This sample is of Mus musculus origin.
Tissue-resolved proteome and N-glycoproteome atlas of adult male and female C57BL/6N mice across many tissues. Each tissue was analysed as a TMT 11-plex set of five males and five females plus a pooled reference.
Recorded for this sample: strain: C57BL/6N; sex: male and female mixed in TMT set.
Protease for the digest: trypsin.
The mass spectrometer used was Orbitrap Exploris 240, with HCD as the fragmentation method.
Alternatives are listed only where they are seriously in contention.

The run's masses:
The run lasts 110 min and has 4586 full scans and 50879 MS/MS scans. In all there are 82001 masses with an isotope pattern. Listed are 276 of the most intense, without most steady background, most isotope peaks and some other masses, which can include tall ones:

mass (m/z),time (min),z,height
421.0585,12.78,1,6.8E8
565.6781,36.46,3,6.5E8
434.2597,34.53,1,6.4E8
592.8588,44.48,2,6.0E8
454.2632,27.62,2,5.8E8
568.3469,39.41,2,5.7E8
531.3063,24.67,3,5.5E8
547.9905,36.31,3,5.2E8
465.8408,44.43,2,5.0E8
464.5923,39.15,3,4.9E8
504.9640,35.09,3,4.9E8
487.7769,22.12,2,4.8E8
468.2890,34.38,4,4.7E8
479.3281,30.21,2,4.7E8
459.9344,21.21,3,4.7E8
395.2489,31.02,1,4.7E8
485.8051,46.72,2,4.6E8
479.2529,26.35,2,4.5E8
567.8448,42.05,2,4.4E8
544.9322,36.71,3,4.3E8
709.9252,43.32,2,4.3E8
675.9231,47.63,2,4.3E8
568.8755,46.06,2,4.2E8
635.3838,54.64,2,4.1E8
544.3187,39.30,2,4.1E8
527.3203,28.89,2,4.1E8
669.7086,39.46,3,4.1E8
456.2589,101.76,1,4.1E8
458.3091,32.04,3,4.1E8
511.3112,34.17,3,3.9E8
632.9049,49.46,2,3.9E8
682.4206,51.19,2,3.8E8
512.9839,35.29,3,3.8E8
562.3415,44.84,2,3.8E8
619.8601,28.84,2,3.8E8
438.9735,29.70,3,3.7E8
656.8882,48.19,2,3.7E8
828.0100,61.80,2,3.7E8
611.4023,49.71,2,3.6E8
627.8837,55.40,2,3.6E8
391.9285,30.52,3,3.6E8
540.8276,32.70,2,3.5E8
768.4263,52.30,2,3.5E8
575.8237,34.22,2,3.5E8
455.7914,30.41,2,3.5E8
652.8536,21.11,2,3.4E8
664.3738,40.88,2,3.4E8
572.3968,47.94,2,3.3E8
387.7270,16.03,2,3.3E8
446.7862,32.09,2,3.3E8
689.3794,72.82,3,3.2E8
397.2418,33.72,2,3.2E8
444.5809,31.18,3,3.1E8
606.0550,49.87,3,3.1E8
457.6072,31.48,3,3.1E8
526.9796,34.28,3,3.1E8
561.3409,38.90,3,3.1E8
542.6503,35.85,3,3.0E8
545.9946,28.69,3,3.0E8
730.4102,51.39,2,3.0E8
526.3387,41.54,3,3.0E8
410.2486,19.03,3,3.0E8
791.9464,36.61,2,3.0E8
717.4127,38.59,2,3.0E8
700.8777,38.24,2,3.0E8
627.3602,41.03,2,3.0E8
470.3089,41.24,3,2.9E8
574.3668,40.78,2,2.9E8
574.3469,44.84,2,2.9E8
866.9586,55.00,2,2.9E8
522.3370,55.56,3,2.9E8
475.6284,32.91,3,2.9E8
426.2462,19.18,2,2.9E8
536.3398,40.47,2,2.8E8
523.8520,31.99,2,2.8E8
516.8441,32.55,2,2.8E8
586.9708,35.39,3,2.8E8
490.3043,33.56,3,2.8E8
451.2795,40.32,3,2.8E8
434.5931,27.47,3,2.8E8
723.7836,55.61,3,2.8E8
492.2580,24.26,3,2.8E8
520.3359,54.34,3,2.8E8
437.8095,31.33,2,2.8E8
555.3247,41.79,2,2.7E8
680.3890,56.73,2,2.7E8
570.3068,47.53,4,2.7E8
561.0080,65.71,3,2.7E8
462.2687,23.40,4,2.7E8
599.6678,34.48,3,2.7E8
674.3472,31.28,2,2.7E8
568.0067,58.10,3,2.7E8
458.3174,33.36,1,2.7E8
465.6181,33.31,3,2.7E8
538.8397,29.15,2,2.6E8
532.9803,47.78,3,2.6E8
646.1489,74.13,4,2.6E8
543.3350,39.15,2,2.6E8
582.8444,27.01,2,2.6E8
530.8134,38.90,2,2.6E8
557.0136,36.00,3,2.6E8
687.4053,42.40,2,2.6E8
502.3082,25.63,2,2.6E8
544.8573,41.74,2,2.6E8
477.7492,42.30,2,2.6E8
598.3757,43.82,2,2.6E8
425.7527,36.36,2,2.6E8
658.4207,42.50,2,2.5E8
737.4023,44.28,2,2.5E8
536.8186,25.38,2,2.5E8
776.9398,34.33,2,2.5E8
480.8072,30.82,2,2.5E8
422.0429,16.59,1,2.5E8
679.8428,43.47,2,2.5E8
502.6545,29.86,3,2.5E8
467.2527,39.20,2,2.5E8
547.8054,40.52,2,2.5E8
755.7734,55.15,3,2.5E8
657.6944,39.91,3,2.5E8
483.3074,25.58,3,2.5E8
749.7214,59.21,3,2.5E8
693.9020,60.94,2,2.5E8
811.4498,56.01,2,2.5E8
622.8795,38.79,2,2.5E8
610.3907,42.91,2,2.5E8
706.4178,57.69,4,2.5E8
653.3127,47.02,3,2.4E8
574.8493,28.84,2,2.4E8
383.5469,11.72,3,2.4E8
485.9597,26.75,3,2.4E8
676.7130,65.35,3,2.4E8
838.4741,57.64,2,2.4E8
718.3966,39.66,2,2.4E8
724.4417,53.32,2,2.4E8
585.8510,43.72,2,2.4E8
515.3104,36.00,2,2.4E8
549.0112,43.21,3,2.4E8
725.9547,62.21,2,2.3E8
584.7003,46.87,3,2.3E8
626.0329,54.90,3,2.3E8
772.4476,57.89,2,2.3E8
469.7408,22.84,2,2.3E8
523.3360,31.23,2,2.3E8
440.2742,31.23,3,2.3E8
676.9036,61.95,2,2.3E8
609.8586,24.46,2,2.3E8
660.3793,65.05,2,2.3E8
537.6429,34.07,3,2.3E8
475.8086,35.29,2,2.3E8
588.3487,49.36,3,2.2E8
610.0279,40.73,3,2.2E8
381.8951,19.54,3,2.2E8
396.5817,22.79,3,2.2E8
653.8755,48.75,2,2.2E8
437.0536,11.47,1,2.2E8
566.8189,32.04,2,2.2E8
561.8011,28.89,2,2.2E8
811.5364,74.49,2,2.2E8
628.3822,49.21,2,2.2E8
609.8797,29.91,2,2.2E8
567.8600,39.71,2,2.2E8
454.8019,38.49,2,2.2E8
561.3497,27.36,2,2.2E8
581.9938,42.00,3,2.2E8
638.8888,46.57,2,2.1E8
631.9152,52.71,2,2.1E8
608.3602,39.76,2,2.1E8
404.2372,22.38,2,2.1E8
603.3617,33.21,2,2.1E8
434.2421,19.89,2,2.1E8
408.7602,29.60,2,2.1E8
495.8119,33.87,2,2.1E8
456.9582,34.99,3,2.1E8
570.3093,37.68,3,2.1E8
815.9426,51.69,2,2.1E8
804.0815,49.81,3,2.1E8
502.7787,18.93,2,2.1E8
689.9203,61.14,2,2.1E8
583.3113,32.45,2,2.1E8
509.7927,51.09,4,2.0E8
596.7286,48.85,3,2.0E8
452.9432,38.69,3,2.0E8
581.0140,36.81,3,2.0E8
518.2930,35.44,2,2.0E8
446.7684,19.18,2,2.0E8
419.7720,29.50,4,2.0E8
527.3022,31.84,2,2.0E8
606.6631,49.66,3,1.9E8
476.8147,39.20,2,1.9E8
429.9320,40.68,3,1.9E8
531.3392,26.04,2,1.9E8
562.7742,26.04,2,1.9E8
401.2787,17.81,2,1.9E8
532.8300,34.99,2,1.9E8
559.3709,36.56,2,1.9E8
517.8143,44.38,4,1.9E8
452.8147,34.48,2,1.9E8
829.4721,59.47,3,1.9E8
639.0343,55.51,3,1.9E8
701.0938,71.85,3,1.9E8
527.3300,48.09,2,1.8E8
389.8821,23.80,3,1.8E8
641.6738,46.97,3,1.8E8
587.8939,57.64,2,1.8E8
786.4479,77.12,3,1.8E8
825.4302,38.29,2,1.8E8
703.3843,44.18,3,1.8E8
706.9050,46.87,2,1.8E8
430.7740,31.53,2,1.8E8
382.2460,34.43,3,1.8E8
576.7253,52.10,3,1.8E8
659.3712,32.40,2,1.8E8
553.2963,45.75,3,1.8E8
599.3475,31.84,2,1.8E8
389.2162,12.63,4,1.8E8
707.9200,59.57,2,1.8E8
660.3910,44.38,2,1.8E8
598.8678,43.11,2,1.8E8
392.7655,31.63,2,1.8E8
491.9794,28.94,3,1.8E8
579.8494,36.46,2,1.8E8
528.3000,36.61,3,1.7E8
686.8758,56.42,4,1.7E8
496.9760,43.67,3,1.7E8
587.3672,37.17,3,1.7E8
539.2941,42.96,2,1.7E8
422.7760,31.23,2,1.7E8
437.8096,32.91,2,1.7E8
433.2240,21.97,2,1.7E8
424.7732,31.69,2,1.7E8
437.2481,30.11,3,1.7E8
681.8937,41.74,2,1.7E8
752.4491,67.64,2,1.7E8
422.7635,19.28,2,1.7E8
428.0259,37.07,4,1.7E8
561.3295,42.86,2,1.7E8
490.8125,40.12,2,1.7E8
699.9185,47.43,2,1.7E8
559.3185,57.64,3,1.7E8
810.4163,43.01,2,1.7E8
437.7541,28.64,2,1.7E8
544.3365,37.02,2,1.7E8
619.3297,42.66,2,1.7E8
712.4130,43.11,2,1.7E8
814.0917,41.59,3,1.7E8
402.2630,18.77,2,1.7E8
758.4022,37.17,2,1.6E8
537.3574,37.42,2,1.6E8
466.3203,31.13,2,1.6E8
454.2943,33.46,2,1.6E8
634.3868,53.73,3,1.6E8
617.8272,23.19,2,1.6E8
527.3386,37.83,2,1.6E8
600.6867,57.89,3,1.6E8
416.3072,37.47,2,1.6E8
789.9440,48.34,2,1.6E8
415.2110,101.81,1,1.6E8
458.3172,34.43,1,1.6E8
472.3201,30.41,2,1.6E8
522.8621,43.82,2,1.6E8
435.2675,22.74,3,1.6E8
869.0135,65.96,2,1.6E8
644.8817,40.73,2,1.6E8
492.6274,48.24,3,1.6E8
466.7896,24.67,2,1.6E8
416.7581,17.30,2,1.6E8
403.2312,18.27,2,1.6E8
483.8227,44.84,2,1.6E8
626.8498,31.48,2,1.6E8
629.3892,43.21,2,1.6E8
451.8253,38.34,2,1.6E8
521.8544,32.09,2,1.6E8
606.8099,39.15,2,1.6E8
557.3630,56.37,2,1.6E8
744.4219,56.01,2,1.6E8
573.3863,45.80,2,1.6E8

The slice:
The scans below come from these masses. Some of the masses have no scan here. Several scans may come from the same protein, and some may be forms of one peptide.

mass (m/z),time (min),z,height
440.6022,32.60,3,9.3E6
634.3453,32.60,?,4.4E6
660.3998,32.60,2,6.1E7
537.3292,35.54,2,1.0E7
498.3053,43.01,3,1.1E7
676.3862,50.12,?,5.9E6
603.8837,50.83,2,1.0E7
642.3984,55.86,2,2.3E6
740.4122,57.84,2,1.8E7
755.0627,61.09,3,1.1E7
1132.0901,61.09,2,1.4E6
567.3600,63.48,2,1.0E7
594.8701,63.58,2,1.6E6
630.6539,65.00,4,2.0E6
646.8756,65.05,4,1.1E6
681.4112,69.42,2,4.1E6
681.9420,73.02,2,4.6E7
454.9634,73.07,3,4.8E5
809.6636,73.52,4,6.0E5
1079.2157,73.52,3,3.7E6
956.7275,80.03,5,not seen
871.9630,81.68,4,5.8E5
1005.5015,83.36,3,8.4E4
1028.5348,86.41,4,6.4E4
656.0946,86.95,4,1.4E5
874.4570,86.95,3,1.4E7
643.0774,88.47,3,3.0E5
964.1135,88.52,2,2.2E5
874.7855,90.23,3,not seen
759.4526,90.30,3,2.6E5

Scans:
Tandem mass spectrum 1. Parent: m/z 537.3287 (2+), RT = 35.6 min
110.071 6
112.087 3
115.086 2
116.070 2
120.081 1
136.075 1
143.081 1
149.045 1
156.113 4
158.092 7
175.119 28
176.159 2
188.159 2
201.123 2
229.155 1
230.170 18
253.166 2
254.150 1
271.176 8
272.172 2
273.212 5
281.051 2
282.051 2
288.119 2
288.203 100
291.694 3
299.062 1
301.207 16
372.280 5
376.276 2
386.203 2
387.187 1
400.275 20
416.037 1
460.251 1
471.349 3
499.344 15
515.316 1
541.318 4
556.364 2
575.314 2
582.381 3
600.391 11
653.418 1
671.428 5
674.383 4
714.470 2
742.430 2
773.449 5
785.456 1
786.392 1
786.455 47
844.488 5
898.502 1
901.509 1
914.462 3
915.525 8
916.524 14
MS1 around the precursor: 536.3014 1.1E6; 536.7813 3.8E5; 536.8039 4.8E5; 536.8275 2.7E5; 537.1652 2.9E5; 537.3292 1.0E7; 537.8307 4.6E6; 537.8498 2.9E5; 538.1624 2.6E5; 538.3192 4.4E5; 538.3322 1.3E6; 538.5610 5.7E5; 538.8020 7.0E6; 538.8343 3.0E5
Peptide call: [TMT6plex]-AVVTADLR, very high
From: Electron transfer flavoprotein subunit beta (Etfb, Q9DCW4)
Assigned peaks: y1 = 175.119; y2 = 288.203; y5 = 575.314; y6 = 674.383; y7 = 773.449; b1 = 301.207; b2 = 400.275; b3 = 499.344; b4 = 600.391; b5 = 671.428; b6 = 786.455; y1-NH3 = 158.092; y2-NH3 = 271.176; y3-NH3 = 386.203; b4-H2O = 582.381; b5-H2O = 653.418; a1 = 273.212; a2 = 372.280; a3 = 471.349; internal VT = 201.123; internal TAD = 288.119; internal VTAD = 387.187; immonium R-NH3 = 112.087; intact tag = 230.170

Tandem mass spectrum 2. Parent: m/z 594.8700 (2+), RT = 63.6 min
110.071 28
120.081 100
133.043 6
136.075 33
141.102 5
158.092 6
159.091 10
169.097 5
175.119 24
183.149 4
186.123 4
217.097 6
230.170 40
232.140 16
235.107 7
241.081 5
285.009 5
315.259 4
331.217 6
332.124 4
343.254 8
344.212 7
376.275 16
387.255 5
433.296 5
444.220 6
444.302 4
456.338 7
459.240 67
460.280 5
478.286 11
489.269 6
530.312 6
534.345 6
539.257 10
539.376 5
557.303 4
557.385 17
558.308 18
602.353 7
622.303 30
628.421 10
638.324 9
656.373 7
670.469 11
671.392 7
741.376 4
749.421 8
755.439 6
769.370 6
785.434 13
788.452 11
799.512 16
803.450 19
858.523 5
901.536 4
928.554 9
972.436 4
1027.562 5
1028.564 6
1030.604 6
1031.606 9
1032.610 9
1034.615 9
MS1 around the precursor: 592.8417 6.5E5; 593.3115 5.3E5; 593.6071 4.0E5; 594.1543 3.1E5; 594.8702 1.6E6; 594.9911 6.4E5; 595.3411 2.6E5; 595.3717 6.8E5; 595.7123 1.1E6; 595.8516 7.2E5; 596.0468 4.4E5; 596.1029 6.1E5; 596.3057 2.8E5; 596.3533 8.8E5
Peptide call: [TMT6plex]-TILAC[Carbamidomethyl]ILR, high
From: Cytochrome P450 4V2 (Cyp4v2, Q9DBW0)
Assigned peaks: y1 = 175.119; y7 = 858.523; b1 = 331.217; b2 = 444.302; b3 = 557.385; b4 = 628.421; b5 = 788.452; b6 = 901.536; y1-NH3 = 158.092; b3-H2O = 539.376; immonium C(cam) = 133.043; intact tag = 230.170

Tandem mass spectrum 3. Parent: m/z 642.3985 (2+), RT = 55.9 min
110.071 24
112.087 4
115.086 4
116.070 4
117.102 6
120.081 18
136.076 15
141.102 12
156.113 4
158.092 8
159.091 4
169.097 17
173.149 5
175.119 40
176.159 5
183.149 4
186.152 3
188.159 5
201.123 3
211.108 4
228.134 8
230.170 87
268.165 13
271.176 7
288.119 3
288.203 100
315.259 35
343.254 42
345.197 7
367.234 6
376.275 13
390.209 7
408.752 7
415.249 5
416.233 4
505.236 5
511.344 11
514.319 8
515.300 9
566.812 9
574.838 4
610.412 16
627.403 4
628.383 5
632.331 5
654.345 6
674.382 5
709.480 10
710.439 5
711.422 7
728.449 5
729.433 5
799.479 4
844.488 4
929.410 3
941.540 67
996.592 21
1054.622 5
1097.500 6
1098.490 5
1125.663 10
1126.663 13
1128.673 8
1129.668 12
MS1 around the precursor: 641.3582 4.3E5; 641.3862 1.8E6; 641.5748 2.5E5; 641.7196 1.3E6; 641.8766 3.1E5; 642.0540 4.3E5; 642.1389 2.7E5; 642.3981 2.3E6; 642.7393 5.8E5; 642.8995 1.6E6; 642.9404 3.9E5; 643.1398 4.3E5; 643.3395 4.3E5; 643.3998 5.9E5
Against scan 1, this peptide measures about 210.14 Da heavier. The peaks in common include scan 1's y1, y2 and y6. Shifted by that mass: that scan's b1 to 511.344 (b3 here), b2 to 610.412 (b4 here), b3 to 709.480 (b5 here), b6 to 996.592 (b8 here).
Peptide call: [TMT6plex]-LPAVVTADLR, very high
From: Electron transfer flavoprotein subunit beta (Etfb, Q9DCW4)
Assigned peaks: y1 = 175.119; y2 = 288.203; y6 = 674.382; y8 = 844.488; y9 = 941.540; b1 = 343.254; b3 = 511.344; b4 = 610.412; b5 = 709.480; b8 = 996.592; y1-NH3 = 158.092; y2-NH3 = 271.176; a1 = 315.259; internal PA-CO = 141.102; internal PA = 169.097; internal VT = 201.123; internal PAV = 268.165; internal TAD = 288.119; internal PAVV = 367.234; immonium R-NH3 = 112.087; intact tag = 230.170

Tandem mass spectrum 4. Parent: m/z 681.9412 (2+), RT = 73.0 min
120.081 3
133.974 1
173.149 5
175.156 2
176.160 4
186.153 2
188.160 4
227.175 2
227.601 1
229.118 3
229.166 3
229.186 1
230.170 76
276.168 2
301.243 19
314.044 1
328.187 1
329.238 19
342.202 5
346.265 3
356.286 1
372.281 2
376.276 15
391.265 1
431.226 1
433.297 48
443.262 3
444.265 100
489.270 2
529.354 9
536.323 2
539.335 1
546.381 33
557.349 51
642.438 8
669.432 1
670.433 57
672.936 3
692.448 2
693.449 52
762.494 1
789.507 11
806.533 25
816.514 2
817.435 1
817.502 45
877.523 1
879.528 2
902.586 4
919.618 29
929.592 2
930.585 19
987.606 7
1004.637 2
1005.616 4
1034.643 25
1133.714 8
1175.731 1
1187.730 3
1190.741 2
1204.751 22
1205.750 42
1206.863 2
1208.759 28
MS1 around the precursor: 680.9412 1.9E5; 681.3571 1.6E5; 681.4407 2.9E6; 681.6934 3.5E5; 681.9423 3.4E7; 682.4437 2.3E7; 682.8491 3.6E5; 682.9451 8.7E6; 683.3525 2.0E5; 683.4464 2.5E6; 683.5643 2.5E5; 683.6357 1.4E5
Peptide call: [TMT6plex]-VDLLFLGK[TMT6plex], very high
From: Electron transfer flavoprotein subunit beta (Etfb, Q9DCW4)
Assigned peaks: y1 = 376.276; y2 = 433.297; y3 = 546.381; y4 = 693.449; y5 = 806.533; y6 = 919.618; y7 = 1034.643; b1 = 329.238; b2 = 444.265; b3 = 557.349; b4 = 670.433; b5 = 817.502; b6 = 930.585; b7 = 987.606; y5-NH3 = 789.507; y6-NH3 = 902.586; b3-H2O = 539.335; a1 = 301.243; a3 = 529.354; a4 = 642.438; precursor-H2O^2 = 672.936; internal LL = 227.175; internal DL = 229.118; internal DLL = 342.202; internal DLLF = 489.270; immonium F = 120.081; intact tag = 230.170

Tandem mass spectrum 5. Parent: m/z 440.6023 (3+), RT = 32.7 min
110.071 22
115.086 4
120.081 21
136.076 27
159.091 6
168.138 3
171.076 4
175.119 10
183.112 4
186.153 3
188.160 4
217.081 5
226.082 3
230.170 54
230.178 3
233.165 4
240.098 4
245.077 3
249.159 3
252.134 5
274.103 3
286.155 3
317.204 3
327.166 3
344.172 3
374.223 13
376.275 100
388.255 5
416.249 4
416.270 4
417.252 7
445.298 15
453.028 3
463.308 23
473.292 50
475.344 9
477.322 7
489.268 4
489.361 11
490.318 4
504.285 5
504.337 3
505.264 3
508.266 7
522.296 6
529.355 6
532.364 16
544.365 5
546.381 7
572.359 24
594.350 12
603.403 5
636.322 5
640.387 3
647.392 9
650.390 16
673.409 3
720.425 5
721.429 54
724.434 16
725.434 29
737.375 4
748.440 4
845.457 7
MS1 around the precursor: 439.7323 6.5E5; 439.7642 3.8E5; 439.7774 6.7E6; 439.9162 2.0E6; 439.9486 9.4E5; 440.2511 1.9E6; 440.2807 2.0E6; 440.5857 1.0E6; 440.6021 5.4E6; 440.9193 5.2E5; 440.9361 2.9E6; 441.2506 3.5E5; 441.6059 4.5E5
Peptide call: [TMT6plex]-SGVVTDGVK[TMT6plex], very high
From: Electron transfer flavoprotein subunit beta (Etfb, Q9DCW4)
Assigned peaks: y1 = 376.275; y2 = 475.344; y3 = 532.364; y4 = 647.392; y5 = 748.440; b1 = 317.204; b2 = 374.223; b3 = 473.292; b4 = 572.359; b5 = 673.409; b7 = 845.457; a3 = 445.298; a4 = 544.365; internal TDG = 274.103; intact tag = 230.170

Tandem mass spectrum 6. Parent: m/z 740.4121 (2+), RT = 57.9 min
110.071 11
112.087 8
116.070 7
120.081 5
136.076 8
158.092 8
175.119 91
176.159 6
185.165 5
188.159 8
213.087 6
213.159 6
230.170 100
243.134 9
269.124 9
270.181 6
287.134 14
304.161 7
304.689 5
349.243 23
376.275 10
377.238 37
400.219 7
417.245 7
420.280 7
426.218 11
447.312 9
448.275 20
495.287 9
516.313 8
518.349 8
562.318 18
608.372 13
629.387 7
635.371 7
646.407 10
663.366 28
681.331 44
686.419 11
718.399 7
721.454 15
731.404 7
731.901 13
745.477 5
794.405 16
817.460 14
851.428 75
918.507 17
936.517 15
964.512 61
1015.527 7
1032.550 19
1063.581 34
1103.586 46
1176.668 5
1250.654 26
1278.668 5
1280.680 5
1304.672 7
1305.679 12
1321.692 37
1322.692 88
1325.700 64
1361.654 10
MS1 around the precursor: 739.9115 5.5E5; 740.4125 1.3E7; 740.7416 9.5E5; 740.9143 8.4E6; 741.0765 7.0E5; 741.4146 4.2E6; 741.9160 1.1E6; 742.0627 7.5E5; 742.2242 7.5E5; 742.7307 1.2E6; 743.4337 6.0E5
Peptide call: [TMT6plex]-FANTMGLVIER, very high
From: 3-hydroxyanthranilate 3,4-dioxygenase (Haao, Q78JT3)
Assigned peaks: y1 = 175.119; y2 = 304.161; y3 = 417.245; y4 = 516.313; y6 = 686.419; y7 = 817.460; y8 = 918.507; y9 = 1032.550; y10 = 1103.586; b1 = 377.238; b2 = 448.275; b3 = 562.318; b4 = 663.366; b5 = 794.405; b6 = 851.428; b7 = 964.512; b8 = 1063.581; b9 = 1176.668; y1-NH3 = 158.092; y2-NH3 = 287.134; y3-NH3 = 400.219; y9-NH3 = 1015.527; a1 = 349.243; a2 = 420.280; a4 = 635.371; a7 = 936.517; precursor-H2O^2 = 731.404; precursor-NH3^2 = 731.901; internal LV-CO = 185.165; internal LV = 213.159; internal IE = 243.134; internal GLV = 270.181; immonium R-NH3 = 112.087; immonium F = 120.081; intact tag = 230.170

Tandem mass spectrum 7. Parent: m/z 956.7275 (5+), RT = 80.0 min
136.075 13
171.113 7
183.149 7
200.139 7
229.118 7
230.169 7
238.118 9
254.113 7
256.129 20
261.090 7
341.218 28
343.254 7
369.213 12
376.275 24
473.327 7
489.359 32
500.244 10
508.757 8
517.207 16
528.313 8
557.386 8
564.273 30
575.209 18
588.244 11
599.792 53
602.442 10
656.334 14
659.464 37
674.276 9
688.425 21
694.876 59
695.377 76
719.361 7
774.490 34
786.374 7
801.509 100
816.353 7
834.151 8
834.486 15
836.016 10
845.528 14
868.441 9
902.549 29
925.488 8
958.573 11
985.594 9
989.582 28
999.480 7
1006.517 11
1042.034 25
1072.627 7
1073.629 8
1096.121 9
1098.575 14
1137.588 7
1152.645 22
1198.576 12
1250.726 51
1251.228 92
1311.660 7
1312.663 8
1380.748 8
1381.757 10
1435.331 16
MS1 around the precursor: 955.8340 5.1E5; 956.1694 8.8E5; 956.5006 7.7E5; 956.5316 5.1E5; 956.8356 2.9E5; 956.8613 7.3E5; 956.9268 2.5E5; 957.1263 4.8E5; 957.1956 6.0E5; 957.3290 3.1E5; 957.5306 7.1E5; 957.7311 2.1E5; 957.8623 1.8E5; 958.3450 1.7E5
Peptide call: [TMT6plex]-HLEGMSDQAIMELNLPTGIPIVYELDQNLK[TMT6plex]PTK[TMT6plex]PMR, high
From: Phosphoglycerate mutase 2 (Pgam2, O70250)
Assigned peaks: y6 = 958.573; y10^2 = 836.016; y14^2 = 1096.121; y17^2 = 1250.726; y17^3 = 834.151; b7 = 999.480; b7^2 = 500.244; b8^2 = 564.273; b9 = 1198.576; b9^2 = 599.792; b10 = 1311.660; b10^2 = 656.334; b12^2 = 786.374; internal PTG-H2O = 238.118; internal PTG = 256.129; internal LNL = 341.218; internal LPTG = 369.213; immonium Y = 136.075; intact tag = 230.169; y17^3 iso1 = 834.486; y17^2 iso1 = 1251.228; b10 iso1 = 1312.663

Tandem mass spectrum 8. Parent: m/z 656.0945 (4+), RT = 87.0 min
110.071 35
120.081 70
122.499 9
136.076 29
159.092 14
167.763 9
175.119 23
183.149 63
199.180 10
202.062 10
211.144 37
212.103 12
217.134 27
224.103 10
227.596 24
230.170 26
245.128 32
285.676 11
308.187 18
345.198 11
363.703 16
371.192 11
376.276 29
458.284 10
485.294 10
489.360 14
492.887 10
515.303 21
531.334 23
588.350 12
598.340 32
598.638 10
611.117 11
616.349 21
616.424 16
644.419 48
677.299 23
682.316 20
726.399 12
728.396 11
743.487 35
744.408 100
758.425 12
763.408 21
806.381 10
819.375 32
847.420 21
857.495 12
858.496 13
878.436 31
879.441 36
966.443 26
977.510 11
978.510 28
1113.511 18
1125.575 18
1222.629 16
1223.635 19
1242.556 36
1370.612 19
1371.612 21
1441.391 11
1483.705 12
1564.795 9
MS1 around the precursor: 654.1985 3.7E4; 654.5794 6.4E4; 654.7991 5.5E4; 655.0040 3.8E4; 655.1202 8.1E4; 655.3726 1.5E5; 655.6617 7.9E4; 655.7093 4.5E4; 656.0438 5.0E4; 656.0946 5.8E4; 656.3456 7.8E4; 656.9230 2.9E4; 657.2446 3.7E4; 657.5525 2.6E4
Peptide call: [TMT6plex]-DLGTQLAPIIQEFFHSEQYR, very high
From: 3-hydroxyanthranilate 3,4-dioxygenase (Haao, Q78JT3)
Assigned peaks: y1 = 175.119; y5 = 682.316; y6 = 819.375; y7 = 966.443; y8 = 1113.511; y9 = 1242.556; y10 = 1370.612; y11 = 1483.705; y13^2 = 847.420; b1 = 345.198; b2 = 458.284; b3 = 515.303; b4 = 616.349; b5 = 744.408; b6 = 857.495; y10-NH3^2 = 677.299; b4-H2O = 598.340; b5-H2O = 726.399; internal PI-CO = 183.149; internal PI = 211.144; internal IQE = 371.192; internal PIIQEF = 728.396; immonium H = 110.071; immonium F = 120.081; immonium Y = 136.076; intact tag = 230.170; b6 iso1 = 858.496; y10 iso1 = 1371.612
Likely also present: [TMT6plex]-LTSLVPFVDAFQLER [z=3] - b3 = 531.334; b4 = 644.419; b5 = 743.487; y6 = 763.408; y7 = 878.436; y8 = 977.510

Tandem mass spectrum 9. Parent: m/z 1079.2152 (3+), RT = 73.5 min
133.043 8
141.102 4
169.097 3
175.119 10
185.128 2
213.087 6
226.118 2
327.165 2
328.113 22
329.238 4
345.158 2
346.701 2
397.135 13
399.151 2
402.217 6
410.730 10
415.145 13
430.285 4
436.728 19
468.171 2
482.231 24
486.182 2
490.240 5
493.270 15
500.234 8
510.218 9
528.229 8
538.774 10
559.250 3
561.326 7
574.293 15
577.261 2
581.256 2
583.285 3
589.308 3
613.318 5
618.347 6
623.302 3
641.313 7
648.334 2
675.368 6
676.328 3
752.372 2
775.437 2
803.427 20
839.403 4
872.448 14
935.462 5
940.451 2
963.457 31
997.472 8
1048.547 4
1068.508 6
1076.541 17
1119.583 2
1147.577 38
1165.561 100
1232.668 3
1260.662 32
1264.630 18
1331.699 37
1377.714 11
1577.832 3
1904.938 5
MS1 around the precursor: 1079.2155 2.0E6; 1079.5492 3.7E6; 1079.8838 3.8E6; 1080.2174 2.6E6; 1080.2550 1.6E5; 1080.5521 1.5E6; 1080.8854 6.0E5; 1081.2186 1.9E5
Peptide call: [TMT6plex]-VTMGGQC[Carbamidomethyl]IALAPDDSLLVPAGTSYVWER, very high
From: 3-hydroxyanthranilate 3,4-dioxygenase (Haao, Q78JT3)
Assigned peaks: y1 = 175.119; y3 = 490.240; y4 = 589.308; y5 = 752.372; y6 = 839.403; y7 = 940.451; y8 = 997.472; y9 = 1068.508; y10 = 1165.561; y10^2 = 583.285; y11 = 1264.630; y12 = 1377.714; y14 = 1577.832; y17 = 1904.938; b1 = 329.238; b2 = 430.285; b3 = 561.326; b4 = 618.347; b5 = 675.368; b6 = 803.427; b7 = 963.457; b8 = 1076.541; b9 = 1147.577; b10 = 1260.662; b11 = 1331.699; a6 = 775.437; a7 = 935.462; a8 = 1048.547; a9 = 1119.583; a10 = 1232.668; internal AP-CO = 141.102; internal AP = 169.097; internal IA = 185.128; internal PD = 213.087; internal PAG = 226.118; internal PAGT = 327.165; internal PDD = 328.113; internal C[Carbamidomethyl]IA = 345.158; internal APDD = 399.151; internal PDDS = 415.145; internal PDDSL = 528.229; internal PAGTSY = 577.261; internal PDDSLL = 641.313; immonium C(cam) = 133.043

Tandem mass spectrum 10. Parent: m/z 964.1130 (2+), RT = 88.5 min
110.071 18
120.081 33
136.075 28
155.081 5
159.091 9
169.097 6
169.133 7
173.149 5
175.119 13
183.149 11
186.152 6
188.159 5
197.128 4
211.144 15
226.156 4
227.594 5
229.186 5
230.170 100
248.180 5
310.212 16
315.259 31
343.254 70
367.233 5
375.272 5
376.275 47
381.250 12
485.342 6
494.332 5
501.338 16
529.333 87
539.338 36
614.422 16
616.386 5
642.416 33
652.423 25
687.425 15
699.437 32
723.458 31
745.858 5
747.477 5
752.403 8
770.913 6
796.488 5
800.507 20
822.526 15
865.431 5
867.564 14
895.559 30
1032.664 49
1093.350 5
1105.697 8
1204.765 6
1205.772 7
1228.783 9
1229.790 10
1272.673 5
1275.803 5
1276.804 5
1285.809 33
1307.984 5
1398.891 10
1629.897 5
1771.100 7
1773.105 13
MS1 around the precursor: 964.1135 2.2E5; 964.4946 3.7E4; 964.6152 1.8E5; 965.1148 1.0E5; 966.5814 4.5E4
Peptide call: [TMT6plex]-LWIGPVPLVALYK[TMT6plex], very high
From: Cytochrome P450 4V2 (Cyp4v2, Q9DBW0)
Assigned peaks: y1 = 376.275; y2 = 539.338; y3 = 652.423; y4 = 723.458; y5 = 822.526; y7 = 1032.664; y9 = 1228.783; y10 = 1285.809; y11 = 1398.891; b1 = 343.254; b2 = 529.333; b3 = 642.416; b4 = 699.437; b5 = 796.488; b6 = 895.559; b8 = 1105.697; b9 = 1204.765; b10 = 1275.803; a1 = 315.259; a2 = 501.338; a3 = 614.422; a6 = 867.564; internal GP = 155.081; internal PV-CO = 169.133; internal PL-CO = 183.149; internal PV = 197.128; internal PL = 211.144; internal VPL = 310.212; internal IGPV = 367.233; internal PLVA = 381.250; internal PLVAL = 494.332; immonium Y = 136.075; immonium W = 159.091; intact tag = 230.170; b9 iso1 = 1205.772; y9 iso1 = 1229.790; b10 iso1 = 1276.804

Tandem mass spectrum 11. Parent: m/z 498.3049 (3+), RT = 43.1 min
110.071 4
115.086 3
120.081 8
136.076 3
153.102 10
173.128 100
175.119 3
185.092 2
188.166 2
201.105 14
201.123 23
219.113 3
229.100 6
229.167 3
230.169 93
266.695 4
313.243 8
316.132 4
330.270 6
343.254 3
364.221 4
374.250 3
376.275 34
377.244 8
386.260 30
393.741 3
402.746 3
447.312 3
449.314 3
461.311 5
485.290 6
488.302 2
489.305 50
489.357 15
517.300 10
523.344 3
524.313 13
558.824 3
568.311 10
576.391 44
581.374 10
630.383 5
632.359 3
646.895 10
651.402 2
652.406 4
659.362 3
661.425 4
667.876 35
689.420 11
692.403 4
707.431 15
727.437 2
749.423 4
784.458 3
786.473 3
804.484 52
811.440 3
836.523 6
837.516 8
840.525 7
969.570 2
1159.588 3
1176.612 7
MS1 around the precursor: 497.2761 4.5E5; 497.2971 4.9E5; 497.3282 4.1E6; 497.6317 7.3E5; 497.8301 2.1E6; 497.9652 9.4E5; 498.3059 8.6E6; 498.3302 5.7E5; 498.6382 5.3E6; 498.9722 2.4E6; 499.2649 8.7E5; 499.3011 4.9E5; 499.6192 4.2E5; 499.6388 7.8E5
Peptide call: SIMK[TMT6plex]PMSLK[TMT6plex], very high
From: 3-hydroxyanthranilate 3,4-dioxygenase (Haao, Q78JT3)
Assigned peaks: y1 = 376.275; y2 = 489.357; y3 = 576.391; y4 = 707.431; y5 = 804.484; y5^2 = 402.746; y6^2 = 581.374; y7^2 = 646.895; b2 = 201.123; b4 = 689.420; b5 = 786.473; b5^2 = 393.741; a2 = 173.128; a4 = 661.425; internal PM-CO = 201.105; internal PM = 229.100; internal PMS = 316.132; internal MK[TMT6plex]-CO = 461.311; internal MK[TMT6plex] = 489.305; intact tag = 230.169

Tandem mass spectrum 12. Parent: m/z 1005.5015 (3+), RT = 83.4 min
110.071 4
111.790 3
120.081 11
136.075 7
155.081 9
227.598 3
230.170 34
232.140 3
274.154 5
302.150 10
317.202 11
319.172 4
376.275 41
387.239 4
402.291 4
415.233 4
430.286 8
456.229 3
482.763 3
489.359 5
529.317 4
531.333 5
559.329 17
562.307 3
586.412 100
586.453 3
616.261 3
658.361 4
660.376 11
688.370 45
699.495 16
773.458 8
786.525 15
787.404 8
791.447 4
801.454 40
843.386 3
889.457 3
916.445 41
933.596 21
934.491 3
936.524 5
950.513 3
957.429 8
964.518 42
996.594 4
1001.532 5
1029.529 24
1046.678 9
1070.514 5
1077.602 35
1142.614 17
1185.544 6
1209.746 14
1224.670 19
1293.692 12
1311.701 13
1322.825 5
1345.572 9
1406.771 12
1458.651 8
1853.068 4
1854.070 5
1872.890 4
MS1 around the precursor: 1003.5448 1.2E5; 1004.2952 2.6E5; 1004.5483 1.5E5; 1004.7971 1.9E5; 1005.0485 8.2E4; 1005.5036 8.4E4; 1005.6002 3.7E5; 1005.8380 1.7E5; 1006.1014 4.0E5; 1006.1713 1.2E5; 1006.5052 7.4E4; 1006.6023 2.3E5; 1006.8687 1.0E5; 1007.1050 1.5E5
Peptide call: [TMT6plex]-GIEEEEILPGFILC[Carbamidomethyl]DLNNLC[Carbamidomethyl]HSGR, very high
From: Eukaryotic peptide chain release factor GTP-binding subunit ERF3A (Gspt1, Q8R050)
Assigned peaks: y2 = 232.140; y3 = 319.172; y4 = 456.229; y5 = 616.261; y7 = 843.386; y8 = 957.429; y9 = 1070.514; y10 = 1185.544; y11 = 1345.572; y12 = 1458.651; y16 = 1872.890; b3 = 529.317; b4 = 658.361; b5 = 787.404; b6 = 916.445; b7 = 1029.529; b8 = 1142.614; a7 = 1001.532; internal PGF = 302.150; internal LPGF = 415.233; immonium H = 110.071; immonium F = 120.081; intact tag = 230.170
Likely also present: [TMT6plex]-SLEEIYLFSLPIK[TMT6plex] [z=2] - y1 = 376.275; b2 = 430.286; y2 = 489.359; b3 = 559.329; y3 = 586.412; b4 = 688.370; y4 = 699.495; y5 = 786.525; b5 = 801.454; y6 = 933.596; b6 = 964.518; y7 = 1046.678; b7 = 1077.602; y8 = 1209.746; b8 = 1224.670; b9 = 1311.701; y9 = 1322.825

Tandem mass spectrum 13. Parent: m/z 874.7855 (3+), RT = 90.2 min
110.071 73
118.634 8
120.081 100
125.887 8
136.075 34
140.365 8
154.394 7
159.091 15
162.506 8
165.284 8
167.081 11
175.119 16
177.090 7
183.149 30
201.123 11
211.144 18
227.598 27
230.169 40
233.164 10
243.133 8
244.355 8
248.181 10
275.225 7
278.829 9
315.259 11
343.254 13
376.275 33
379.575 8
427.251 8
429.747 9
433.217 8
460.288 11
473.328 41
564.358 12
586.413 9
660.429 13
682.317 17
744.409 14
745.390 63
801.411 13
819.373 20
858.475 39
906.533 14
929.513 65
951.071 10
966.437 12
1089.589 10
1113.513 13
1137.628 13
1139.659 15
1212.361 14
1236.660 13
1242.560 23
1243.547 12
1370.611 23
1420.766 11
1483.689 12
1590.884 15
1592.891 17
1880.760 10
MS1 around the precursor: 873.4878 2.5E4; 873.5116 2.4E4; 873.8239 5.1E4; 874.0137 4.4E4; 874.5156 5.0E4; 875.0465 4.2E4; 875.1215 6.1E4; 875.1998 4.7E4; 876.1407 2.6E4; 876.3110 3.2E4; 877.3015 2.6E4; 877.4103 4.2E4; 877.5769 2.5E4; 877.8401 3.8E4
Relative to scan 8, this peptide measures about 0.99 Da heavier. Shared peaks include scan 8's y1, y5, y6, y7, y8, y9, y10 and y11. Shifted by that mass: that scan's b5 to 745.390, b6 to 858.475.
Peptide call: [TMT6plex]-DLGTQ[Deamidated]LAPIIQEFFHSEQYR, high; or [TMT6plex]-LDGTQ[Deamidated]LAPIIQEFFHSEQYR, very low
From: 3-hydroxyanthranilate 3,4-dioxygenase (Haao, Q78JT3)
Assigned peaks, taking the likeliest candidate: y1 = 175.119; y5 = 682.317; y6 = 819.373; y7 = 966.437; y8 = 1113.513; y9 = 1242.560; y10 = 1370.611; y11 = 1483.689; b5 = 745.390; b6 = 858.475; b7 = 929.513; b9 = 1139.659; internal PI-CO = 183.149; internal PI = 211.144; internal Q[Deamidated]L = 243.133; immonium H = 110.071; immonium F = 120.081; immonium Y = 136.075; intact tag = 230.169

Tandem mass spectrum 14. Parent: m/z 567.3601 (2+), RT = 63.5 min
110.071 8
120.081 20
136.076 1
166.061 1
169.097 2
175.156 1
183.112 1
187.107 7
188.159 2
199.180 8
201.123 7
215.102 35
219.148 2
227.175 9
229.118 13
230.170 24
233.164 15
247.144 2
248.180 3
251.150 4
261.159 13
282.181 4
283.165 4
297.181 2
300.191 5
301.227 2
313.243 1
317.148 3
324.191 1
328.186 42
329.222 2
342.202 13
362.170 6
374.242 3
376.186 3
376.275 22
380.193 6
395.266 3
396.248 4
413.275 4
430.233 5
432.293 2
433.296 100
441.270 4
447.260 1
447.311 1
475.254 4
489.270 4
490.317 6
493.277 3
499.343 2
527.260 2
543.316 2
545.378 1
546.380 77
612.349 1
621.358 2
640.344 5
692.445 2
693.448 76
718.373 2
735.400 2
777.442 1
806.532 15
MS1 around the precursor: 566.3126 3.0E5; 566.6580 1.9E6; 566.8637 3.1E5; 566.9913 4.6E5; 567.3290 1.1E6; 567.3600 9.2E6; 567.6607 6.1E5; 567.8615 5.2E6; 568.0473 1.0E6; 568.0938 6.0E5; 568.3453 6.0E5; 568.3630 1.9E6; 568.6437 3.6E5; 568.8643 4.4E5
Relative to scan 4, this peptide measures about 229.16 Da lighter. Shared peaks include scan 4's y1, y2, y3, y4 and y5. Shifted by that mass: scan 4's b2 to 215.102, b3 to 328.186, b4 to 441.270.
Peptide call: VDLLFLGK[TMT6plex], very high
From: Electron transfer flavoprotein subunit beta (Etfb, Q9DCW4)
Assigned peaks: y1 = 376.275; y2 = 433.296; y3 = 546.380; y4 = 693.448; y5 = 806.532; b2 = 215.102; b3 = 328.186; b4 = 441.270; a2 = 187.107; a3 = 300.191; a4 = 413.275; internal LL-CO = 199.180; internal DL-CO = 201.123; internal LL = 227.175; internal DL = 229.118; internal LF-CO = 233.164; internal LF = 261.159; internal DLL = 342.202; internal LLF = 374.242; internal DLLF = 489.270; immonium F = 120.081; intact tag = 230.170

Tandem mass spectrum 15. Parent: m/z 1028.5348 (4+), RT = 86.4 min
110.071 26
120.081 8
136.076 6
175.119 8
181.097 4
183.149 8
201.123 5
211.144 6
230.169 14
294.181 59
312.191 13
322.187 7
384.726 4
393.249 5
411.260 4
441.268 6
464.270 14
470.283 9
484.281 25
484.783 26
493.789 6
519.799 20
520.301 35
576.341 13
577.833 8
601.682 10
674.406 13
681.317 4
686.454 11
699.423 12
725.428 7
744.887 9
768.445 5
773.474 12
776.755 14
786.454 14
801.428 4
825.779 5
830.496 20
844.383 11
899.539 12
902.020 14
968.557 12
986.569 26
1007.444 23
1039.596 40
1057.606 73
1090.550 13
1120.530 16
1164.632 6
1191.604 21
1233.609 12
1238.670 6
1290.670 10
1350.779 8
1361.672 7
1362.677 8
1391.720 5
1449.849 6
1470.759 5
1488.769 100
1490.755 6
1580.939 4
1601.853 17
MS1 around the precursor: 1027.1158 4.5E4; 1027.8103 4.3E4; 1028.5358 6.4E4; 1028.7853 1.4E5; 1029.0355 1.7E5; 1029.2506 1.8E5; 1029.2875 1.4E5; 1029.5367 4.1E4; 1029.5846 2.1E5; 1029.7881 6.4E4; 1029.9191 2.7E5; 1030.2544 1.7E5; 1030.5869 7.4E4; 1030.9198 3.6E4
Peptide call: [TMT6plex]-AYPLVGHALYMK[TMT6plex]PNNAEFFQQLIYYTEEFR, very high
From: Cytochrome P450 4V2 (Cyp4v2, Q9DBW0)
Assigned peaks: y1 = 175.119; y2 = 322.187; y5 = 681.317; y6 = 844.383; y7 = 1007.444; y8 = 1120.530; y9 = 1233.609; y10 = 1361.672; b2 = 464.270; b4 = 674.406; b5 = 773.474; b6 = 830.496; b7^2 = 484.281; b8^2 = 519.799; b9^2 = 576.341; b12^2 = 902.020; b12^3 = 601.682; b17^2 = 1164.632; b17^3 = 776.755; b18^3 = 825.779; immonium H = 110.071; immonium F = 120.081; immonium Y = 136.076; intact tag = 230.169; b7^2 iso1 = 484.783; y10 iso1 = 1362.677

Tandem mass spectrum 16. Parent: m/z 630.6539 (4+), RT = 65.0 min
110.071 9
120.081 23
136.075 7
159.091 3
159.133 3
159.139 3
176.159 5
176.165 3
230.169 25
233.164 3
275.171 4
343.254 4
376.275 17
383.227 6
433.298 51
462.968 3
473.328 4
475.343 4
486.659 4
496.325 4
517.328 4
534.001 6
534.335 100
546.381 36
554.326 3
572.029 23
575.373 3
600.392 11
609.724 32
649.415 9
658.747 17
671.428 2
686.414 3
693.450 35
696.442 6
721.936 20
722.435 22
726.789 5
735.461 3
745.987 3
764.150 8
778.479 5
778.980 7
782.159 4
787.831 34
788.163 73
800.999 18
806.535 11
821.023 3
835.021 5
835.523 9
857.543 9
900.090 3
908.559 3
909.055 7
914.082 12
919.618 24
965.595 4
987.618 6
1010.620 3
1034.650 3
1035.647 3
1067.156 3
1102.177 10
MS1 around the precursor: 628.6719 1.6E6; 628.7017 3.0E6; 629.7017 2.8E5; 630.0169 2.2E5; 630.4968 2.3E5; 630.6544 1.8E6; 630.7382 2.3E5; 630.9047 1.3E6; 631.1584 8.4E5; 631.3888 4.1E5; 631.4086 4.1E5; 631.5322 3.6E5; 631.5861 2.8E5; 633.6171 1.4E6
Compared with scan 4, the neutral mass is about 1156.72 Da heavier. Recurring here: that scan's y1, y2, y3, y4, y5, y6 and y7.
Peptide call: [TMT6plex]-LAEK[TMT6plex]EK[TMT6plex]VDLLFLGK[TMT6plex], very high
From: Electron transfer flavoprotein subunit beta (Etfb, Q9DCW4)
Assigned peaks: y1 = 376.275; y2 = 433.298; y3 = 546.381; y4 = 693.450; y5 = 806.535; y6 = 919.618; y7 = 1034.650; y9^2 = 745.987; b1 = 343.254; b6^3 = 462.968; b8^2 = 800.999; b8^3 = 534.335; b9^2 = 857.543; b9^3 = 572.029; b10^2 = 914.082; b10^3 = 609.724; b11^2 = 987.618; b11^3 = 658.747; b12^3 = 696.442; b12-NH3^2 = 1035.647; immonium F = 120.081; intact tag = 230.169

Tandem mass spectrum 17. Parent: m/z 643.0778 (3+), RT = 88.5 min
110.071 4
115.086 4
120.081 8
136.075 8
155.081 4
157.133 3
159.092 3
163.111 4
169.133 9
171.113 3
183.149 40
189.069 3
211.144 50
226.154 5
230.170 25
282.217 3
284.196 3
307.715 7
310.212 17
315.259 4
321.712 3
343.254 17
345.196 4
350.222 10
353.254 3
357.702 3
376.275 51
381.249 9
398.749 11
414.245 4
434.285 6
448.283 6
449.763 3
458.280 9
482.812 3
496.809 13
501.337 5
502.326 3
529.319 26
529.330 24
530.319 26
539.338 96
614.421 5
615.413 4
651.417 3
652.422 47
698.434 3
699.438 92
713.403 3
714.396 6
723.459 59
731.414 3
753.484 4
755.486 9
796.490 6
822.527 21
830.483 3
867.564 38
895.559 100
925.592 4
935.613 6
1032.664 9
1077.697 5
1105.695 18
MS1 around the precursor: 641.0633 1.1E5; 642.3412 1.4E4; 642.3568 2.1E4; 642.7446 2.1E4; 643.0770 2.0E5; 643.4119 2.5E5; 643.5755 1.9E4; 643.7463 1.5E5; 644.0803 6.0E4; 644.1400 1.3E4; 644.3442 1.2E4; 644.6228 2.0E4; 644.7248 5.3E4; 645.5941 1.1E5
Same neutral mass as scan 10, at another charge and at about the same time. The peaks in common include that scan's b6, b8, y1, y2, y3, y4, y5 and y7.
Peptide call: [TMT6plex]-LWIGPVPLVALYK[TMT6plex], very high
From: Cytochrome P450 4V2 (Cyp4v2, Q9DBW0)
Assigned peaks: y1 = 376.275; y2 = 539.338; y3 = 652.422; y4 = 723.459; y5 = 822.527; y6 = 935.613; y7 = 1032.664; b1 = 343.254; b2 = 529.330; b4 = 699.438; b5 = 796.490; b6 = 895.559; b8 = 1105.695; a1 = 315.259; a2 = 501.337; a3 = 614.421; a6 = 867.564; a8 = 1077.697; internal GP = 155.081; internal IG = 171.113; internal PL-CO = 183.149; internal PL = 211.144; internal LVA = 284.196; internal VPL = 310.212; internal PLVA = 381.249; immonium Y = 136.075; immonium W = 159.092; intact tag = 230.170

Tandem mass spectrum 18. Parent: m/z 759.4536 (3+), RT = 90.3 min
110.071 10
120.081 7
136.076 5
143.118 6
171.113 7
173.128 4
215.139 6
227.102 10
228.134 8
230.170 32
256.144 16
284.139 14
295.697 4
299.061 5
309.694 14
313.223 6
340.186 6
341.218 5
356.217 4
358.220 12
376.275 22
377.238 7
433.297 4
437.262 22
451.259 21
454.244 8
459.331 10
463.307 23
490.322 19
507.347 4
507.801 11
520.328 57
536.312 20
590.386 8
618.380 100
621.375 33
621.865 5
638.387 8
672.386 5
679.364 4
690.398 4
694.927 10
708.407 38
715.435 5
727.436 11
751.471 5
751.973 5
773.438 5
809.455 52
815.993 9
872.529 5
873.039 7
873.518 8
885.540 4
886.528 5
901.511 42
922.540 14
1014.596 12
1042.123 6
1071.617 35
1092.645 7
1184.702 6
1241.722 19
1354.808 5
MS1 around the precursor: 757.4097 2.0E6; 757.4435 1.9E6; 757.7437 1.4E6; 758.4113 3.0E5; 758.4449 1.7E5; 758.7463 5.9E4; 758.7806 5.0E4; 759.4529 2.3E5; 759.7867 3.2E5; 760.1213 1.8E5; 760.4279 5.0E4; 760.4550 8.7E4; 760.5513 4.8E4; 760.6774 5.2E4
Peptide call: [TMT6plex]-FLQPWLGLGLLTSTGSK[TMT6plex], very high
From: Cytochrome P450 4V2 (Cyp4v2, Q9DBW0)
Assigned peaks: y1 = 376.275; y2 = 463.307; y3 = 520.328; y4 = 621.375; y5 = 708.407; y6 = 809.455; y7 = 922.540; y9 = 1092.645; b1 = 377.238; b2 = 490.322; b3 = 618.380; b4 = 715.435; b5 = 901.511; b6 = 1014.596; b7 = 1071.617; b8 = 1184.702; b9 = 1241.722; b10 = 1354.808; y5-H2O = 690.398; a3 = 590.386; a5 = 873.518; internal LG-CO = 143.118; internal LG = 171.113; internal LT = 215.139; internal GLG = 228.134; internal PW-CO = 256.144; internal PW = 284.139; internal LGLG = 341.218; internal PWLG = 454.244; immonium F = 120.081; intact tag = 230.170

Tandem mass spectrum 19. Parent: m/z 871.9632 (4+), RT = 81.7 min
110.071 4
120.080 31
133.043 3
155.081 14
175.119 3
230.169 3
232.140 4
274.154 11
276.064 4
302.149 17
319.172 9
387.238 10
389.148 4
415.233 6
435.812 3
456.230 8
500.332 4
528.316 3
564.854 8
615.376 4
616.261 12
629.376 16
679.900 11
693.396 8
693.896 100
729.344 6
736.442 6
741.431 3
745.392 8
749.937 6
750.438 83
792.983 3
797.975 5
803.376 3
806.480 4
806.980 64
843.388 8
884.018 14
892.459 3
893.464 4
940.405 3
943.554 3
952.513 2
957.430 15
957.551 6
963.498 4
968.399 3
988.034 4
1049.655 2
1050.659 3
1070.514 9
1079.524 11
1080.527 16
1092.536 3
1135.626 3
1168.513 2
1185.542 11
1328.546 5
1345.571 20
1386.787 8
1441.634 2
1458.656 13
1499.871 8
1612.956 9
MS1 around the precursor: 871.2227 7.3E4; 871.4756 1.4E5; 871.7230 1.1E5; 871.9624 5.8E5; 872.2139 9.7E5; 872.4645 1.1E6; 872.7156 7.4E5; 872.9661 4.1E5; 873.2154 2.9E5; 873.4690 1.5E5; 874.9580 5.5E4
Relative to scan 12, the neutral mass is about 470.34 Da heavier. The peaks in common include scan 12's y4, y5, y7, y8, y9, y10, y11 and y12. Shifted by that mass: that scan's b6 to 1386.787 (b8 here), b7 to 1499.871 (b9 here), b8 to 1612.956 (b10 here).
Peptide call: [TMT6plex]-LK[TMT6plex]GIEEEEILPGFILC[Carbamidomethyl]DLNNLC[Carbamidomethyl]HSGR, very high
From: Eukaryotic peptide chain release factor GTP-binding subunit ERF3A (Gspt1, Q8R050)
Assigned peaks: y1 = 175.119; y2 = 232.140; y3 = 319.172; y4 = 456.230; y5 = 616.261; y6 = 729.344; y7 = 843.388; y8 = 957.430; y9 = 1070.514; y10 = 1185.542; y11 = 1345.571; y12 = 1458.656; b4^2 = 435.812; b5^2 = 500.332; b6^2 = 564.854; b7^2 = 629.376; b8 = 1386.787; b8^2 = 693.896; b9 = 1499.871; b9^2 = 750.438; b10 = 1612.956; b10^2 = 806.980; b12^2 = 884.018; b13^2 = 957.551; y3-NH3 = 302.149; y8-NH3 = 940.405; y10-NH3 = 1168.513; y11-NH3 = 1328.546; y12-NH3 = 1441.634; b9-H2O^2 = 741.431; b10-H2O^2 = 797.975; internal PG = 155.081; internal C[Carbamidomethyl]D = 276.064; internal LC[Carbamidomethyl]D = 389.148; internal LPGF = 415.233; internal PGFIL = 528.316; immonium H = 110.071; immonium F = 120.080; immonium C(cam) = 133.043; intact tag = 230.169

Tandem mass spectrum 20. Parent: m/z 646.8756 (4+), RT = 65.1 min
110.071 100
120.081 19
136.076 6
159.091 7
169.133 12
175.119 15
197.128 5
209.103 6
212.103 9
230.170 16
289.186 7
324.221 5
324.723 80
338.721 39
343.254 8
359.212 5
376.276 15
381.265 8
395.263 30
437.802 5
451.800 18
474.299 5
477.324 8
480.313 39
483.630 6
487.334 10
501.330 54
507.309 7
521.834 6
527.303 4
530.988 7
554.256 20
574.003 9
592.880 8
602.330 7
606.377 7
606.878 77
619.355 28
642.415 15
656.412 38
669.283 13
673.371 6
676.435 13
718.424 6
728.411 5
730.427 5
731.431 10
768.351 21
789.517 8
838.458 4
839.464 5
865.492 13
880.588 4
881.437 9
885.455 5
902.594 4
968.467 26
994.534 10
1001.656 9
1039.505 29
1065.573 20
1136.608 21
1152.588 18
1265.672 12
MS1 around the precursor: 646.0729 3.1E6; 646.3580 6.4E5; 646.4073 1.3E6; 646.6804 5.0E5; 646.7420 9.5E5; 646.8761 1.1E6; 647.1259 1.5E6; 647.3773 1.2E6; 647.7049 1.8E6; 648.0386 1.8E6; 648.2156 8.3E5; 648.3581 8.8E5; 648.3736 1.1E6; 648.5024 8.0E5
Peptide call: [TMT6plex]-AK[TMT6plex]PFVPNVHAAEFVPSFLR, very high
From: Eukaryotic peptide chain release factor GTP-binding subunit ERF3A (Gspt1, Q8R050)
Assigned peaks: y1 = 175.119; y5 = 619.355; y6 = 718.424; y7 = 865.492; y8 = 994.534; y9 = 1065.573; y10 = 1136.608; b4 = 902.594; b4^2 = 451.800; b5 = 1001.656; b5^2 = 501.330; b7^2 = 606.878; b8^2 = 656.412; b9^3 = 483.630; b10^3 = 507.309; b11^3 = 530.988; b12^3 = 574.003; y5-NH3 = 602.330; internal VP-CO = 169.133; internal VP = 197.128; internal HA = 209.103; internal PN = 212.103; immonium H = 110.071; immonium F = 120.081; intact tag = 230.170

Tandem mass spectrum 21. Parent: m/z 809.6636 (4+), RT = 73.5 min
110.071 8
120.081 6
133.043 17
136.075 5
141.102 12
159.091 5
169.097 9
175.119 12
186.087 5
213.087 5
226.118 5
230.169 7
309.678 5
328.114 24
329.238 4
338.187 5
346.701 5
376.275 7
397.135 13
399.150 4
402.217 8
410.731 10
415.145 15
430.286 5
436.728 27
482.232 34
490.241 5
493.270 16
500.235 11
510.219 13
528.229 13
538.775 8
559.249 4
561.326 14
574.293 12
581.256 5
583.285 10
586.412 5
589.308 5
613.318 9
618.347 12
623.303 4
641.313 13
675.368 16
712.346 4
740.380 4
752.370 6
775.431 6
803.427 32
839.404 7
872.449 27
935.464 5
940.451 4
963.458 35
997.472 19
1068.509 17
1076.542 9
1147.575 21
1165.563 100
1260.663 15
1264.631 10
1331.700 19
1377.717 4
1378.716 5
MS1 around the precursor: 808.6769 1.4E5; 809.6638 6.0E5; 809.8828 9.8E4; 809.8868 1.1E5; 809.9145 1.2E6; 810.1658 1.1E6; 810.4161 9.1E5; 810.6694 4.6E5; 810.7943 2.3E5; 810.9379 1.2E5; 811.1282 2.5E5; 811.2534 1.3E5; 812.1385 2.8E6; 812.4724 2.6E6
The same neutral mass as scan 9, in a different charge state and at about the same time. Recurring here: scan 9's y6, y7, y8, y9, y10, y10^2, y11 and y12.
Peptide call: [TMT6plex]-VTMGGQC[Carbamidomethyl]IALAPDDSLLVPAGTSYVWER, very high
From: 3-hydroxyanthranilate 3,4-dioxygenase (Haao, Q78JT3)
Assigned peaks: y1 = 175.119; y3 = 490.241; y4 = 589.308; y5 = 752.370; y6 = 839.404; y7 = 940.451; y8 = 997.472; y9 = 1068.509; y10 = 1165.563; y10^2 = 583.285; y11 = 1264.631; y12 = 1377.717; b1 = 329.238; b2 = 430.286; b3 = 561.326; b4 = 618.347; b5 = 675.368; b6 = 803.427; b7 = 963.458; b8 = 1076.542; b9 = 1147.575; b10 = 1260.663; b11 = 1331.700; a6 = 775.431; a7 = 935.464; internal AP-CO = 141.102; internal AP = 169.097; internal GQ = 186.087; internal PD = 213.087; internal PAG = 226.118; internal PDD = 328.114; internal APDD = 399.150; internal PDDS = 415.145; internal PDDSL = 528.229; internal PDDSLL = 641.313; immonium C(cam) = 133.043; immonium Y = 136.075; immonium W = 159.091; intact tag = 230.169; y12 iso1 = 1378.716

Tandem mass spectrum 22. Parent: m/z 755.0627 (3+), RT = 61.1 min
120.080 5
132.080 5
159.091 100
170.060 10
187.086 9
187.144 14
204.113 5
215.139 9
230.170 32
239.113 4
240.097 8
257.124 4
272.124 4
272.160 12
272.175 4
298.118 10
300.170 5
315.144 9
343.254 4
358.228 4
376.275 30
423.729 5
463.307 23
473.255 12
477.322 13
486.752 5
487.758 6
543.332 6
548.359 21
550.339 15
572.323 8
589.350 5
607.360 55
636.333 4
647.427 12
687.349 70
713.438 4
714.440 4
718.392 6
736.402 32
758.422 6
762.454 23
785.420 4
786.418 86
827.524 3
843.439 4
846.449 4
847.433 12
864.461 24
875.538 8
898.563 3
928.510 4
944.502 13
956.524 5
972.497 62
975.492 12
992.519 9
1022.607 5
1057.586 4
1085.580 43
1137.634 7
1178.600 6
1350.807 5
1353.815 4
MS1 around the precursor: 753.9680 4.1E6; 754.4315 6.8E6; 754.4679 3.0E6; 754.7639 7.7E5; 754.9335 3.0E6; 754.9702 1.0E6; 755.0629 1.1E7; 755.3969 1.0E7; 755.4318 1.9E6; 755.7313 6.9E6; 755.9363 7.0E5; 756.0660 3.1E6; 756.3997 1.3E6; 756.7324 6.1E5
Peptide call: [TMT6plex]-QDVDVWLWQQEGSSK[TMT6plex], very high
From: 3-hydroxyanthranilate 3,4-dioxygenase (Haao, Q78JT3)
Assigned peaks: y1 = 376.275; y2 = 463.307; y3 = 550.339; y4 = 607.360; y5 = 736.402; y6 = 864.461; y7 = 992.519; y8 = 1178.600; b1 = 358.228; b2 = 473.255; b3 = 572.323; b4 = 687.349; b5 = 786.418; b6 = 972.497; b7 = 1085.580; y4-H2O = 589.350; y5-H2O = 718.392; y6-NH3 = 847.433; y6-H2O^2 = 423.729; y7-NH3 = 975.492; y7-H2O^2 = 487.758; a5 = 758.422; a6 = 944.502; a7 = 1057.586; internal QQ = 257.124; internal WL-CO = 272.175; internal WL = 300.170; internal WQ = 315.144; immonium W = 159.091; intact tag = 230.170

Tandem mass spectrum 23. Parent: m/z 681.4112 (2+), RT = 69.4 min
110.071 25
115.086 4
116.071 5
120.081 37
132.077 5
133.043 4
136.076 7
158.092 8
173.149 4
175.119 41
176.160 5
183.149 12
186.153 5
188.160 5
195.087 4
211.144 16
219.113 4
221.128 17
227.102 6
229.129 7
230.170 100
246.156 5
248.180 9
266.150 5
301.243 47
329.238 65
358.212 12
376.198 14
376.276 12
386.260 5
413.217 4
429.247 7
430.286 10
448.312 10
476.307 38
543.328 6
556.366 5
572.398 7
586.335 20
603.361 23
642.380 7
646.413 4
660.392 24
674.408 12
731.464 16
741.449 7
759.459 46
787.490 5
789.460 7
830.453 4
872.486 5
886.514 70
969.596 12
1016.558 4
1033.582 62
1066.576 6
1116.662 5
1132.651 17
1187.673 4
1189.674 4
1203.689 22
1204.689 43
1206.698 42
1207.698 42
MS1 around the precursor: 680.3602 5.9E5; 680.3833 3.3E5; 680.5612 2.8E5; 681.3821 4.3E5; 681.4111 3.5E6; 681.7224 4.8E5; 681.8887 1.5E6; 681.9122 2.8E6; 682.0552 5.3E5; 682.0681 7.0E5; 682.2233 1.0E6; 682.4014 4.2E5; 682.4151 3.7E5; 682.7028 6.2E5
Peptide call: [TMT6plex]-VFPSVPLFAR, very high
From: Cytochrome P450 4V2 (Cyp4v2, Q9DBW0)
Assigned peaks: y1 = 175.119; y2 = 246.156; y5 = 603.361; y7 = 789.460; y8 = 886.514; y9 = 1033.582; b1 = 329.238; b2 = 476.307; b4 = 660.392; b5 = 759.459; b7 = 969.596; b8 = 1116.662; y1-NH3 = 158.092; y2-NH3 = 229.129; y3-NH3 = 376.198; y5-NH3 = 586.335; y9-NH3 = 1016.558; b4-H2O = 642.380; b5-H2O = 741.449; a1 = 301.243; a2 = 448.312; a5 = 731.464; internal PL-CO = 183.149; internal PL = 211.144; internal FA = 219.113; internal PLF = 358.212; internal PLFA = 429.247; immonium F = 120.081; intact tag = 230.170

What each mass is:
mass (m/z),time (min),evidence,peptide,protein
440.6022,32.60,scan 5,[TMT6plex]-SGVVTDGVK[TMT6plex],Etfb
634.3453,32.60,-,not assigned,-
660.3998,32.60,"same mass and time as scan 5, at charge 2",[TMT6plex]-SGVVTDGVK[TMT6plex],Etfb
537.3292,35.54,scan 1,[TMT6plex]-AVVTADLR,Etfb
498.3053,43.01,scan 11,SIMK[TMT6plex]PMSLK[TMT6plex],Haao
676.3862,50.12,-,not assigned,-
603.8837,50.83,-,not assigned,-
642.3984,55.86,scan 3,[TMT6plex]-LPAVVTADLR,Etfb
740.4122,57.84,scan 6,[TMT6plex]-FANTMGLVIER,Haao
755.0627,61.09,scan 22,[TMT6plex]-QDVDVWLWQQEGSSK[TMT6plex],Haao
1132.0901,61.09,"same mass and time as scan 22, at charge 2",[TMT6plex]-QDVDVWLWQQEGSSK[TMT6plex],Haao
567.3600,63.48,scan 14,VDLLFLGK[TMT6plex],Etfb
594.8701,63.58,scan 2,[TMT6plex]-TILAC[Carbamidomethyl]ILR,Cyp4v2
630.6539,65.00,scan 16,[TMT6plex]-LAEK[TMT6plex]EK[TMT6plex]VDLLFLGK[TMT6plex],Etfb
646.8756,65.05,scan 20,[TMT6plex]-AK[TMT6plex]PFVPNVHAAEFVPSFLR,Gspt1
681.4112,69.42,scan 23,[TMT6plex]-VFPSVPLFAR,Cyp4v2
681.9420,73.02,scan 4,[TMT6plex]-VDLLFLGK[TMT6plex],Etfb
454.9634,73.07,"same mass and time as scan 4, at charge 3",[TMT6plex]-VDLLFLGK[TMT6plex],Etfb
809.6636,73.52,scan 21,[TMT6plex]-VTMGGQC[Carbamidomethyl]IALAPDDSLLVPAGTSYVWER,Haao
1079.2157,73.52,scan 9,[TMT6plex]-VTMGGQC[Carbamidomethyl]IALAPDDSLLVPAGTSYVWER,Haao
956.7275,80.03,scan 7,[TMT6plex]-HLEGMSDQAIMELNLPTGIPIVYELDQNLK[TMT6plex]PTK[TMT6plex]PMR,Pgam2
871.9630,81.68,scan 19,[TMT6plex]-LK[TMT6plex]GIEEEEILPGFILC[Carbamidomethyl]DLNNLC[Carbamidomethyl]HSGR,Gspt1
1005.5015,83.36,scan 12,[TMT6plex]-GIEEEEILPGFILC[Carbamidomethyl]DLNNLC[Carbamidomethyl]HSGR,Gspt1
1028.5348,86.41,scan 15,[TMT6plex]-AYPLVGHALYMK[TMT6plex]PNNAEFFQQLIYYTEEFR,Cyp4v2
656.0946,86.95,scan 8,[TMT6plex]-DLGTQLAPIIQEFFHSEQYR,Haao
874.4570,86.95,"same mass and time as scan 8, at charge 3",[TMT6plex]-DLGTQLAPIIQEFFHSEQYR,Haao
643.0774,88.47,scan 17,[TMT6plex]-LWIGPVPLVALYK[TMT6plex],Cyp4v2
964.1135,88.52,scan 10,[TMT6plex]-LWIGPVPLVALYK[TMT6plex],Cyp4v2
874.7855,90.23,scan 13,[TMT6plex]-DLGTQ[Deamidated]LAPIIQEFFHSEQYR,Haao
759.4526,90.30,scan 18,[TMT6plex]-FLQPWLGLGLLTSTGSK[TMT6plex],Cyp4v2

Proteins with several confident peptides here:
- Scans 1, 3, 4, 5, 14 and 16: 5 peptides of Electron transfer flavoprotein subunit beta (Etfb, Q9DCW4). These scans cover residues 27-35, 111-124 and 177-186 of its 255 residues.
- Scans 2, 10, 15, 17, 18 and 23: 5 peptides of Cytochrome P450 4V2 (Cyp4v2, Q9DBW0). These scans cover residues 56-85, 92-104, 126-142, 391-400 and 479-486 of its 525 residues.
- Scans 6, 8, 9, 11, 13, 21 and 22: 5 peptides of 3-hydroxyanthranilate 3,4-dioxygenase (Haao, Q78JT3). These scans cover residues 96-106, 136-155, 176-184 and 224-266 of its 286 residues.
- Scans 12, 19 and 20: 3 peptides of Eukaryotic peptide chain release factor GTP-binding subunit ERF3A (Gspt1, Q8R050). These scans cover residues 73-91 and 503-528 of its 636 residues.